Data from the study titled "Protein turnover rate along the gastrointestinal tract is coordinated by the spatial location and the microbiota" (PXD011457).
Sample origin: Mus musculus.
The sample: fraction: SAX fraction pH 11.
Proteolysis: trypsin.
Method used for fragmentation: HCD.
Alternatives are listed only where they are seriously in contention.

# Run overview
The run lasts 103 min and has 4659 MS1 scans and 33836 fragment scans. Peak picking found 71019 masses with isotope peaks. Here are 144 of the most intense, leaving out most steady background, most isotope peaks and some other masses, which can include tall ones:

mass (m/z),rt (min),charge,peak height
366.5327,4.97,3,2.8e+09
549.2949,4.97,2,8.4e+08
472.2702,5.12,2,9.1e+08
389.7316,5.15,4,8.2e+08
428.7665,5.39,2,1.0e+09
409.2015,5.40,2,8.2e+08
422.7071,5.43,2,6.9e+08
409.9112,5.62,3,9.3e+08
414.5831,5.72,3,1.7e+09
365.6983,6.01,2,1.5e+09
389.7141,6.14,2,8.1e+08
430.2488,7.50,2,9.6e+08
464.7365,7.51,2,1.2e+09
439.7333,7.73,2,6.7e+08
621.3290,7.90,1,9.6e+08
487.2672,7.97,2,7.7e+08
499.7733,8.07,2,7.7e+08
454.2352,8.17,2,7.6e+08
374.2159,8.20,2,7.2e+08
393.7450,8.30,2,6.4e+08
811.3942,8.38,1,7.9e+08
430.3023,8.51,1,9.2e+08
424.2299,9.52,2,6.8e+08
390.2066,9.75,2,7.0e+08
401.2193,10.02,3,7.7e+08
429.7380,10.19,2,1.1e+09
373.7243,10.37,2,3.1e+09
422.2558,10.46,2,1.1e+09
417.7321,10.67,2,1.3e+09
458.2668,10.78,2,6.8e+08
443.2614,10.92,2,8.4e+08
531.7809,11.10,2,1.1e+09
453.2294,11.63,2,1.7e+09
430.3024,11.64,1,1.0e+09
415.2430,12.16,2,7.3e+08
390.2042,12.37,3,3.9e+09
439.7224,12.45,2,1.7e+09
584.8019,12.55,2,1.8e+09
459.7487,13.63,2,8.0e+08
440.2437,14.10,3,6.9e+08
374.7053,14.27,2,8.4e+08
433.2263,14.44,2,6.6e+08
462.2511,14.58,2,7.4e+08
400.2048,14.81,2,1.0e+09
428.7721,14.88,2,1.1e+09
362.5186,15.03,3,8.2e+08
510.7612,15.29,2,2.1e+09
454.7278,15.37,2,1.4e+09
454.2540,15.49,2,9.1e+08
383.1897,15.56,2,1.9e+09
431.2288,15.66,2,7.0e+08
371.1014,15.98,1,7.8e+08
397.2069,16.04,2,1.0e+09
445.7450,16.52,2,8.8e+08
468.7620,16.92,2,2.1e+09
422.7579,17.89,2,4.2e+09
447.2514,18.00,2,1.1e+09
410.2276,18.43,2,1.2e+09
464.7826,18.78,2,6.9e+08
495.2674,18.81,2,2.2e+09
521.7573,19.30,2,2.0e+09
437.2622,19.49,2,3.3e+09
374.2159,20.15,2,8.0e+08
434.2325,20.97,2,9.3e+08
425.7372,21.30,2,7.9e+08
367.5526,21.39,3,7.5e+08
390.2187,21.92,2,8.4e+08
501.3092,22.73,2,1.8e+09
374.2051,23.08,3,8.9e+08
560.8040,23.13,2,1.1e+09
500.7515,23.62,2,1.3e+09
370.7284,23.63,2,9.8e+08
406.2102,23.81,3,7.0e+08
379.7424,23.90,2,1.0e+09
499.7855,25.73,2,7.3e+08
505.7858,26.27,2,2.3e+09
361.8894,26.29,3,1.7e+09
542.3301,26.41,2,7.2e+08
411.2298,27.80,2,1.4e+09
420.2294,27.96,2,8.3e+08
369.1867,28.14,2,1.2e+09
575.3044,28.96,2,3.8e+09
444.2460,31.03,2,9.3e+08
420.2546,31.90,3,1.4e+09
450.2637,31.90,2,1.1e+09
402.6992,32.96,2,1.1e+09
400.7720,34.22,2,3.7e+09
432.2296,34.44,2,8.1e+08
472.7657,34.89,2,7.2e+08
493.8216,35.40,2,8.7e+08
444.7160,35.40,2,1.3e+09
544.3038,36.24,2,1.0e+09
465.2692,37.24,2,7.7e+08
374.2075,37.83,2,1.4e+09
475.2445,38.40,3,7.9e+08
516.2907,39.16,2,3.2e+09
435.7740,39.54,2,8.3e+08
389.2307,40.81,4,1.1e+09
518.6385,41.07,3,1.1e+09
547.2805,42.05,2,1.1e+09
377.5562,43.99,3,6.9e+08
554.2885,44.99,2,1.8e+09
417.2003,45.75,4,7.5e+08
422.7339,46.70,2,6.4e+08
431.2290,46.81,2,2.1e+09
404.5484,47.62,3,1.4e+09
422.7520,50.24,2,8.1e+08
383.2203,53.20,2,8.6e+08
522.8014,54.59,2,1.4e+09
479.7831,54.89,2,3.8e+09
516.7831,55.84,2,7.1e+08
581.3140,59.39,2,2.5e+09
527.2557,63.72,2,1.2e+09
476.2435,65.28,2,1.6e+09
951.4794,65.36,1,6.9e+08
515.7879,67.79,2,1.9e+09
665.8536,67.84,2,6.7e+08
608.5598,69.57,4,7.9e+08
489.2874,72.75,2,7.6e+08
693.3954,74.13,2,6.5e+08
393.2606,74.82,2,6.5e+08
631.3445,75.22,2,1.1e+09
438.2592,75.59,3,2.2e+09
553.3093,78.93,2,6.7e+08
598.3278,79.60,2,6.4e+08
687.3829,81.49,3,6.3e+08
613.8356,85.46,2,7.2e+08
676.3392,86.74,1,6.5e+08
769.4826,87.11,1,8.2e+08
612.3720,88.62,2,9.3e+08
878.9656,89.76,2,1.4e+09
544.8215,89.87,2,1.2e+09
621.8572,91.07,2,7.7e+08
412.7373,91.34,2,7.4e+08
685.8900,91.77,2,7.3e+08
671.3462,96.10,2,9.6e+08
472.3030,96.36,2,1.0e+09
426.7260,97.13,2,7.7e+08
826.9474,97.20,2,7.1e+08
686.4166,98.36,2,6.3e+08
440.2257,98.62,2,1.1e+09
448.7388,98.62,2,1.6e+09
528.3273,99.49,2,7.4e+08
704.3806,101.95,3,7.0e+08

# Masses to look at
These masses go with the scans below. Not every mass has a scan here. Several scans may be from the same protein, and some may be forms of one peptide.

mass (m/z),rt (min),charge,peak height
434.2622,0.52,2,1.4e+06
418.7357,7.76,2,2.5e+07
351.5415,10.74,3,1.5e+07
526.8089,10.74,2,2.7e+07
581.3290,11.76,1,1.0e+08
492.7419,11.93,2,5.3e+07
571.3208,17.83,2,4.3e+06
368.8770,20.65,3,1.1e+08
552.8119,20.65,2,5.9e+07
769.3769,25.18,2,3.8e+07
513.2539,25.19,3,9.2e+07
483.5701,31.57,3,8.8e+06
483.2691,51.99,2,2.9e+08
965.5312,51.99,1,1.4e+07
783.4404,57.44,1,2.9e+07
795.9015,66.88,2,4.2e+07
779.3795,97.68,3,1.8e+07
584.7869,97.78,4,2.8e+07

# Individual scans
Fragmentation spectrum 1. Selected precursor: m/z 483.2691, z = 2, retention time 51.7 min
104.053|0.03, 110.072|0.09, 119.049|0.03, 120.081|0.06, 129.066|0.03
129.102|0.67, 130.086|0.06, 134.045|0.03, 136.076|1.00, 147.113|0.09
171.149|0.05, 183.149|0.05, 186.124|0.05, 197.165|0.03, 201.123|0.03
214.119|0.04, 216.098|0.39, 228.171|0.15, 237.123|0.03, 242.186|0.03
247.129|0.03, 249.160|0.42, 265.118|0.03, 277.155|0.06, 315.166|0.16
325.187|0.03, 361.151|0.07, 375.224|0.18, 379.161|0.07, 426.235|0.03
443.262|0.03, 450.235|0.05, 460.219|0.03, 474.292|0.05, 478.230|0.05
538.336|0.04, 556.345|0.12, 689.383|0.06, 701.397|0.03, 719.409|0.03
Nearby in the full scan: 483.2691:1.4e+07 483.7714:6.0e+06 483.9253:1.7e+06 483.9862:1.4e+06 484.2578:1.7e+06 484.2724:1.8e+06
Suggested sequence: IYTNVKID
Confidence: almost certain
Protein: Transmembrane 9 superfamily member 3 (Tm9sf3, Q9ET30)
Labelled peaks:
ion	m/z
y1	134.045
immonium Y	136.076
NV-CO internal	186.124
NV internal	214.119
TN internal	216.098
VK internal	228.171
YT-CO internal	237.123
KI internal	242.186
y2	247.129
a2	249.160
YT internal	265.118
b2	277.155
TNV internal	315.166
YTN-H2O internal	361.151
y3	375.224
YTN internal	379.161
TNVK internal	443.262
y4	474.292
YTNV internal	478.230
y6	689.383
b6-H2O	701.397
b6	719.409

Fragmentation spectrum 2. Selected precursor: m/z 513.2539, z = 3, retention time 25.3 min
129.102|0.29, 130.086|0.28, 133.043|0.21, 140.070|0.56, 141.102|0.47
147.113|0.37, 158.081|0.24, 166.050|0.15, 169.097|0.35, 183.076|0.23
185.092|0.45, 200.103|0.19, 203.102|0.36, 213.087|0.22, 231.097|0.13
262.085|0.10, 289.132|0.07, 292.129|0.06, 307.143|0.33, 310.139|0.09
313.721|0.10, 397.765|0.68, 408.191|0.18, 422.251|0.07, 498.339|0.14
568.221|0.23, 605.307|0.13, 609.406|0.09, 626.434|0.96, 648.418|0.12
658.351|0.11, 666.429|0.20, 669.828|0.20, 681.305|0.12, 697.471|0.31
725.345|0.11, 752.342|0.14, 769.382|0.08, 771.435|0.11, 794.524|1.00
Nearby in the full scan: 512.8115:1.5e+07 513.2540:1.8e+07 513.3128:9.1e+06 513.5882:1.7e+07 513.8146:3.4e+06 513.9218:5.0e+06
Suggested sequence: AQETRTVALC(cam)TC(cam)K
Confidence: almost certain
Protein: CDGSH iron-sulfur domain-containing protein 3, mitochondrial (Cisd3, B1AR13)
Labelled peaks:
ion	m/z
y1-H2O	129.102
y1-NH3	130.086
immonium C(cam)	133.043
y1	147.113
b2-NH3	183.076
b2	200.103
y2-H2O	289.132
y2	307.143
y3	408.191
y4	568.221
y10^2	605.307
y11^2	669.828
y5	681.305
y12-NH3^2	725.345
y6	752.342
b7-NH3	769.382

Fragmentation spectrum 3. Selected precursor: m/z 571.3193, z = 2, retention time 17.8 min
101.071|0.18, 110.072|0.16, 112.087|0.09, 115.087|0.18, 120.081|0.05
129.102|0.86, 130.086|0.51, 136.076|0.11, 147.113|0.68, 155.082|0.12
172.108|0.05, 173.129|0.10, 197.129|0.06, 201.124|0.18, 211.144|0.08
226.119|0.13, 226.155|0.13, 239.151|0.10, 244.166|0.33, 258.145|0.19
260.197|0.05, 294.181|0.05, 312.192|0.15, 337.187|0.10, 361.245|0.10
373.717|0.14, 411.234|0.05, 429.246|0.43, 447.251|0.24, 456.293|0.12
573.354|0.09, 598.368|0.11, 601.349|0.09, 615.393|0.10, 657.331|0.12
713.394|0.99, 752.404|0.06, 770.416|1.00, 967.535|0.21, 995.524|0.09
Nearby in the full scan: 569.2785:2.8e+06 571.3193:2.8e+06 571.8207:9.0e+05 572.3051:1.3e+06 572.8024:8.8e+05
Suggested sequence: LSVRAADGPQK
Confidence: almost certain
Protein: Ribosomal RNA small subunit methyltransferase NEP1 (Emg1, O35130)
Labelled peaks:
ion	m/z
immonium Q	101.071
immonium R-NH3	112.087
y1-H2O	129.102
y1-NH3	130.086
y1	147.113
GP internal	155.082
a2	173.129
b2	201.124
PQ internal	226.119
y2-NH3	258.145
y4-H2O	411.234
y4	429.246
b4	456.293
b6	598.368
b7	713.394
b8-H2O	752.404
b8	770.416
a10	967.535
b10	995.524

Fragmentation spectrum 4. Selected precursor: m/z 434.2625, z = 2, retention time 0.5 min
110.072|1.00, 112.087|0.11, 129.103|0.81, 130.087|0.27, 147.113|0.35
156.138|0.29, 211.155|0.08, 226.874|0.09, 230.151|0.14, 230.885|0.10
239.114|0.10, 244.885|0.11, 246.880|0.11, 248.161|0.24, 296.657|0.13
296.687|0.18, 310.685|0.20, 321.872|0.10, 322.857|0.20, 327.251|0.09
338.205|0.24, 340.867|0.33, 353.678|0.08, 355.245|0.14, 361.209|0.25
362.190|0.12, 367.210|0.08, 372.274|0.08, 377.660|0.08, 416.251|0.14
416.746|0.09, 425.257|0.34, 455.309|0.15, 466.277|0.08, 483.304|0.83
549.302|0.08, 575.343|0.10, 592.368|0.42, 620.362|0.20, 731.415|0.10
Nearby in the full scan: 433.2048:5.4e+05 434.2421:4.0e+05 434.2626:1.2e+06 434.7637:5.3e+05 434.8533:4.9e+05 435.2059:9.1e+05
Suggested sequence: RVVQHTK
Confidence: almost certain
Protein: Histone lysine acetyltransferase CREBBP (Crebbp, P45481) (or a close relative)
Labelled peaks:
ion	m/z
immonium H	110.072
immonium R-NH3	112.087
y1-H2O	129.103
y1-NH3	130.087
y1	147.113
y2-H2O	230.151
HT internal	239.114
y2	248.161
b5^2	310.685
a3	327.251
b3	355.245
b6^2	361.209
y3-H2O	367.210
p-H2O^2	425.257
a4	455.309
b4-NH3	466.277
b4	483.304
a5	592.368
b5	620.362

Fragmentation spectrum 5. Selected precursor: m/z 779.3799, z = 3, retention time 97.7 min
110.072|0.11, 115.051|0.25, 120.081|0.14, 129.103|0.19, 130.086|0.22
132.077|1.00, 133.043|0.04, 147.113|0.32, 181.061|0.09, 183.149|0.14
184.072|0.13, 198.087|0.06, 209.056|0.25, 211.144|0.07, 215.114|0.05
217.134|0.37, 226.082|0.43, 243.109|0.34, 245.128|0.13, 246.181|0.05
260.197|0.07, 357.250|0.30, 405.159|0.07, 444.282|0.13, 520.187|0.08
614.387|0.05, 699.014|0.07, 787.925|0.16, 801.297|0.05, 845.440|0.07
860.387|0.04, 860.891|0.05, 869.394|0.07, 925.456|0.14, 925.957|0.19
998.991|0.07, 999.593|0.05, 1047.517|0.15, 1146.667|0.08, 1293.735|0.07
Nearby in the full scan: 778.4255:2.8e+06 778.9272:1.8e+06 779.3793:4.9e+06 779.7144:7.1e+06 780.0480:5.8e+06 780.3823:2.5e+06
Suggested sequence: NQPFC(cam)DGSHFFQRTGLSPLK
Confidence: almost certain
Protein: CDGSH iron-sulfur domain-containing protein 3, mitochondrial (Cisd3, B1AR13)
Labelled peaks:
ion	m/z
immonium H	110.072
immonium F	120.081
y1-H2O	129.103
y1-NH3	130.086
immonium C(cam)	133.043
y1	147.113
PL-CO internal	183.149
PL internal	211.144
a2	215.114
PF-CO internal	217.134
b2-NH3	226.082
b2	243.109
PF internal	245.128
y2	260.197
y3	357.250
PFC(cam) internal	405.159
y4	444.282
PFC(cam)D internal	520.187
y6	614.387
y14^2	787.925
b7-H2O	801.297
y15^2	845.440
y16^2	925.456
y16^2 13C	925.957
y17^2	998.991
y9	999.593
y18^2	1047.517
y10	1146.667
y11	1293.735

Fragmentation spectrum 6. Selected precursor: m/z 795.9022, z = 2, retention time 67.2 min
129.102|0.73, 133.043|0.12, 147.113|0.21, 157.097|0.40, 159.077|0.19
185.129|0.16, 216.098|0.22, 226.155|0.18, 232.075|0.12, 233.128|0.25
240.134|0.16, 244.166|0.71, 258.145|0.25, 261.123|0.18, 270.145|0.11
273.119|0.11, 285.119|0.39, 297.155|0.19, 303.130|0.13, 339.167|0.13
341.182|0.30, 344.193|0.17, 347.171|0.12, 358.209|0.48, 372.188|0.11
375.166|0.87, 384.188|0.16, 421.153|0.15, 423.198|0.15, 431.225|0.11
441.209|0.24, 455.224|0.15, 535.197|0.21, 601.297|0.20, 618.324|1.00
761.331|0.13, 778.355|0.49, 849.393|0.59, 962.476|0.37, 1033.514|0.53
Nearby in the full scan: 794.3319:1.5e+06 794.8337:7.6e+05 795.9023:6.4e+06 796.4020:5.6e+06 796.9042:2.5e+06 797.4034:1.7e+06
Suggested sequence: GVTGGSVAIAC(cam)PYNPK
Confidence: almost certain
Protein: Polymeric immunoglobulin receptor (Pigr, O70570)
Labelled peaks:
ion	m/z
a2	129.102
immonium C(cam)	133.043
y1	147.113
b2	157.097
TG internal	159.077
AI internal	185.129
TGG internal	216.098
y2-H2O	226.155
AC(cam) internal	232.075
PY-CO internal	233.128
b3-H2O	240.134
y2	244.166
b3	258.145
PY internal	261.123
b4-H2O	297.155
TGGS internal	303.130
y3-NH3	341.182
a5	344.193
y3	358.209
b5	372.188
PYN internal	375.166
C(cam)PY internal	421.153
b6-H2O	441.209
C(cam)PYN internal	535.197
y5-NH3	601.297
y5	618.324
y6-NH3	761.331
y6	778.355
y7	849.393
y8	962.476
y9	1033.514

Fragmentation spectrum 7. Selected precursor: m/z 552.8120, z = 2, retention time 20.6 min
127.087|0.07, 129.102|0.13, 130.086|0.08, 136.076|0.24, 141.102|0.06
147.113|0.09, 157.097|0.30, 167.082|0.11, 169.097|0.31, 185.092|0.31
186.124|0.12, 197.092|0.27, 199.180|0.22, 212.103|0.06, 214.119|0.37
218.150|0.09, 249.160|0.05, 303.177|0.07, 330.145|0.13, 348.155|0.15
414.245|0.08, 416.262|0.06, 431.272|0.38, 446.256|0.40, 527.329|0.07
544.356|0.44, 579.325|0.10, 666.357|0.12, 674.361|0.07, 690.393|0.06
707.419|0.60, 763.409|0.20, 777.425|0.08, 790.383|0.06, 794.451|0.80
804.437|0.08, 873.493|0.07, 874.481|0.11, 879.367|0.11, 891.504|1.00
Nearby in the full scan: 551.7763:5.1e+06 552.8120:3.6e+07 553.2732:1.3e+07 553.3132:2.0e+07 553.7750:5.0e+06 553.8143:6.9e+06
Suggested sequence: VNPSYIGRAK
Confidence: almost certain
Protein: Polymeric immunoglobulin receptor (Pigr, O70570)
Labelled peaks:
ion	m/z
y1-H2O	129.102
y1-NH3	130.086
immonium Y	136.076
y1	147.113
PS-CO internal	157.097
PS-H2O internal	167.082
PS internal	185.092
a2	186.124
b2-NH3	197.092
NP internal	212.103
b2	214.119
y2	218.150
PSY-H2O internal	330.145
PSY internal	348.155
y4-NH3	414.245
y4	431.272
y8^2	446.256
y5-NH3	527.329
y5	544.356
PSYIGR internal	674.361
y6-NH3	690.393
y6	707.419
y7-NH3	777.425
y7	794.451
y8-H2O	873.493
y8-NH3	874.481
y8	891.504

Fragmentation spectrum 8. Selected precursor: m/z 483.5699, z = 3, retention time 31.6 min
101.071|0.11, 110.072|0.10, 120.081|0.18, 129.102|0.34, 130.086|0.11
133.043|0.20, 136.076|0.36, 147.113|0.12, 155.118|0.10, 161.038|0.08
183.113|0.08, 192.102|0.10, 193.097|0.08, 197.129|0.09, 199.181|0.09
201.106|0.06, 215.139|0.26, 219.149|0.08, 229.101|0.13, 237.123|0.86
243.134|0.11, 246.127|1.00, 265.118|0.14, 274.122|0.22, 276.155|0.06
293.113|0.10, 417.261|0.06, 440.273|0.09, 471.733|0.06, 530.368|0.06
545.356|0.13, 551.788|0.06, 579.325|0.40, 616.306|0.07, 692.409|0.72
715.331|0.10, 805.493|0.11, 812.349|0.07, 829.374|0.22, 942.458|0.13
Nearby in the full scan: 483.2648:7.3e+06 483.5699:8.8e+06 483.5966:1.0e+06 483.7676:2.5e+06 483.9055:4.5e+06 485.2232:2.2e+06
Suggested sequence: TYELLNC(cam)DRHK
Confidence: almost certain
Protein: Ribosomal RNA small subunit methyltransferase NEP1 (Emg1, O35130)
Labelled peaks:
ion	m/z
immonium H	110.072
y1-H2O	129.102
y1-NH3	130.086
immonium C(cam)	133.043
immonium Y	136.076
y1	147.113
a2	237.123
b2	265.118
y3	440.273
y7^2	471.733
y5	715.331
y6-NH3	812.349
y6	829.374
y7	942.458

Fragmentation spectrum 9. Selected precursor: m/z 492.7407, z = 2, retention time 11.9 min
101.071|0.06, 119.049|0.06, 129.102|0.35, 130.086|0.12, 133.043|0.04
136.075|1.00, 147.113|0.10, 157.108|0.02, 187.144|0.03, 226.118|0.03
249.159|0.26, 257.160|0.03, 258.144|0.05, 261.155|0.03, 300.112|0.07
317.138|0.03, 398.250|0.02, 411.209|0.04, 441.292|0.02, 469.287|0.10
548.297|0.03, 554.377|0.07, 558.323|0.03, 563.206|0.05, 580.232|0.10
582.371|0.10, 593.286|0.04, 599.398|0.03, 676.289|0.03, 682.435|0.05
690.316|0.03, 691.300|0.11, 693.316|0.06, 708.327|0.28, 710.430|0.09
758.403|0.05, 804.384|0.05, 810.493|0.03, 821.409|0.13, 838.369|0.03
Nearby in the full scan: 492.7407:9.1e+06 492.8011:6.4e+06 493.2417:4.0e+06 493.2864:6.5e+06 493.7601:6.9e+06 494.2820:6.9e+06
Suggested sequence: YLC(cam)RMNK
Confidence: almost certain
Protein: Polymeric immunoglobulin receptor (Pigr, O70570)
Labelled peaks:
ion	m/z
y1-H2O	129.102
y1-NH3	130.086
immonium C(cam)	133.043
immonium Y	136.075
y1	147.113
a2	249.159
y2	261.155
C(cam)R internal	317.138
y6^2	411.209
y4	548.297
b4	593.286
y5-NH3	691.300
y5	708.327
y6-NH3	804.384
y6	821.409
b6	838.369

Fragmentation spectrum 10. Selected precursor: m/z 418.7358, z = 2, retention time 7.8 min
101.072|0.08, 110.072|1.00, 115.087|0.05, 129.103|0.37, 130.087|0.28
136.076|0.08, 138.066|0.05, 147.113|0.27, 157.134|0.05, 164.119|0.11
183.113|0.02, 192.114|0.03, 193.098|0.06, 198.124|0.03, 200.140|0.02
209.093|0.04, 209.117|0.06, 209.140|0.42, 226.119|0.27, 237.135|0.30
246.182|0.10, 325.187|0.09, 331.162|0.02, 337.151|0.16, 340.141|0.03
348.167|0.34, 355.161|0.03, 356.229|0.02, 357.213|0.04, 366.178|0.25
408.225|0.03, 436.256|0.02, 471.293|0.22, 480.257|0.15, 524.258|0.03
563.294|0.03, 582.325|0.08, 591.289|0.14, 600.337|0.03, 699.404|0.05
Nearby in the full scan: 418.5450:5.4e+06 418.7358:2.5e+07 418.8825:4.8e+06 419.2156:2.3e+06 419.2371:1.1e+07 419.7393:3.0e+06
Suggested sequence: HVEPQVK
Confidence: almost certain
Protein: Mitochondrial import inner membrane translocase subunit TIM14 (Dnajc19, Q9CQV7)
Labelled peaks:
ion	m/z
immonium Q	101.072
immonium H	110.072
y1-H2O	129.103
y1-NH3	130.087
y1	147.113
PQ-CO internal	198.124
a2	209.140
PQ internal	226.119
b2	237.135
y2	246.182
PQV internal	325.187
EPQ-H2O internal	337.151
b3-H2O	348.167
EPQ internal	355.161
y3-H2O	356.229
y3-NH3	357.213
b3	366.178
y4	471.293
a5	563.294
y5-H2O	582.325
b5	591.289
y5	600.337
y6	699.404

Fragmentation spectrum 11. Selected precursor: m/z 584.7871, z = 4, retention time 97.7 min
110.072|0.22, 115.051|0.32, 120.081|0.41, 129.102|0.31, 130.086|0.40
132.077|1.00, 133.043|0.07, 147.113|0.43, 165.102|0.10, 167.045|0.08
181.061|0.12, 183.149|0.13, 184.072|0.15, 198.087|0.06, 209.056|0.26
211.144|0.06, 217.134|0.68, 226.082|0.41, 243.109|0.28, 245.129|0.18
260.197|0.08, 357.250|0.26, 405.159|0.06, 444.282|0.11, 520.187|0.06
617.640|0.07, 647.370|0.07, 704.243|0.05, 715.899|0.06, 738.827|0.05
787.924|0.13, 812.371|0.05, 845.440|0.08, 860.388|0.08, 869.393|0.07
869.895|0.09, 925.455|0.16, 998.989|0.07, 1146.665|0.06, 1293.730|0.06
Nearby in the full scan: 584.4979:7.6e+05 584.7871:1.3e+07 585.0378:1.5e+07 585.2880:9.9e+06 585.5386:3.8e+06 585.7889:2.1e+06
Same neutral mass as scan 5, at another charge and at about the same time. Shared peaks include that scan's y3, y4, y10, y11, y14^2, y15^2, y16^2 and y17^2.
Suggested sequence: NQPFC(cam)DGSHFFQRTGLSPLK
Confidence: almost certain
Protein: CDGSH iron-sulfur domain-containing protein 3, mitochondrial (Cisd3, B1AR13)
Labelled peaks:
ion	m/z
immonium H	110.072
immonium F	120.081
y1-H2O	129.102
y1-NH3	130.086
immonium C(cam)	133.043
y1	147.113
PL-CO internal	183.149
PL internal	211.144
PF-CO internal	217.134
b2-NH3	226.082
b2	243.109
PF internal	245.129
y2	260.197
y3	357.250
PFC(cam) internal	405.159
y4	444.282
PFC(cam)D internal	520.187
y11^2	647.370
y12^2	715.899
y14^2	787.924
y15^2	845.440
y16^2	925.455
y17^2	998.989
y10	1146.665
y11	1293.730

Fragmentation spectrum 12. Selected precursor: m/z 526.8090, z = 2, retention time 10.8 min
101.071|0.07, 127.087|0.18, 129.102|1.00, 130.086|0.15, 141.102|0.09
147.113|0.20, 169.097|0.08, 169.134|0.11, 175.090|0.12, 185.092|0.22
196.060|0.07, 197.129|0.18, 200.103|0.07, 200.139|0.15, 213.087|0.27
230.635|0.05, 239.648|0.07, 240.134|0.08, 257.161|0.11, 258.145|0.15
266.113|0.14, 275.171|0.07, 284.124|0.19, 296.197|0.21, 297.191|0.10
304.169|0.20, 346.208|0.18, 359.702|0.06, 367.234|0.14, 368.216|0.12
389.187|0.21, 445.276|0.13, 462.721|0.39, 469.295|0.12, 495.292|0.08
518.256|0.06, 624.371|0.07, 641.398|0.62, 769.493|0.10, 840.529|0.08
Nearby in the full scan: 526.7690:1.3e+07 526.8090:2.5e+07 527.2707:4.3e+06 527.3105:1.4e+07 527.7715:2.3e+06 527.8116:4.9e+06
Suggested sequence: DPAKPVVAQK
Confidence: almost certain
Protein: CDGSH iron-sulfur domain-containing protein 3, mitochondrial (Cisd3, B1AR13)
Labelled peaks:
ion	m/z
immonium Q	101.071
y1-H2O	129.102
y1-NH3	130.086
PA-CO internal	141.102
y1	147.113
PA internal	169.097
PV-CO internal	169.134
a2	185.092
PV internal	197.129
AQ internal	200.103
AK internal	200.139
b2	213.087
y2-H2O	257.161
y2-NH3	258.145
b3-H2O	266.113
y2	275.171
b3	284.124
PVV internal	296.197
PAK internal	297.191
y3	346.208
PVVA internal	367.234
y4	445.276
y9^2	469.295
PVVAQ internal	495.292
y6-NH3	624.371
y6	641.398
y7	769.493
y8	840.529

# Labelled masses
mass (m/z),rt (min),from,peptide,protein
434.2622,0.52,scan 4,RVVQHTK,Crebbp (or a close relative)
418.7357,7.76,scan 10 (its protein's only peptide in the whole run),HVEPQVK,Dnajc19 (rests on one peptide)
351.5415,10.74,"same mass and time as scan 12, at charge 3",DPAKPVVAQK,Cisd3
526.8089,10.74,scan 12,DPAKPVVAQK,Cisd3
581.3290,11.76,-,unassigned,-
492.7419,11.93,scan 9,YLC(cam)RMNK,Pigr
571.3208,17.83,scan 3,LSVRAADGPQK,Emg1
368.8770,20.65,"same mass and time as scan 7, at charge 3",VNPSYIGRAK,Pigr
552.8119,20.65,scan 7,VNPSYIGRAK,Pigr
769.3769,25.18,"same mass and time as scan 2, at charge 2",AQETRTVALC(cam)TC(cam)K,Cisd3
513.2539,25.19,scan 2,AQETRTVALC(cam)TC(cam)K,Cisd3
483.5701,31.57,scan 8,TYELLNC(cam)DRHK,Emg1
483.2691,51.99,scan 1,IYTNVKID,Tm9sf3
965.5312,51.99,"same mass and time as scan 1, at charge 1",IYTNVKID,Tm9sf3
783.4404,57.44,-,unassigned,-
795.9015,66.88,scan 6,GVTGGSVAIAC(cam)PYNPK,Pigr
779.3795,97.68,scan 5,NQPFC(cam)DGSHFFQRTGLSPLK,Cisd3
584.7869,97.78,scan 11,NQPFC(cam)DGSHFFQRTGLSPLK,Cisd3

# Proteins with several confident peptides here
- Scans 2, 5, 11 and 12: 3 peptides of CDGSH iron-sulfur domain-containing protein 3, mitochondrial (Cisd3, B1AR13). These scans cover residues 45-54, 77-96 and 99-111 of its 137 residues.
- Scans 3 and 8: 2 peptides of Ribosomal RNA small subunit methyltransferase NEP1 (Emg1, O35130). These scans cover residues 60-70 and 144-154 of its 244 residues.
- Scans 6, 7 and 9: 3 peptides of Polymeric immunoglobulin receptor (Pigr, O70570). These scans cover residues 183-192, 269-275 and 360-375 of its 771 residues.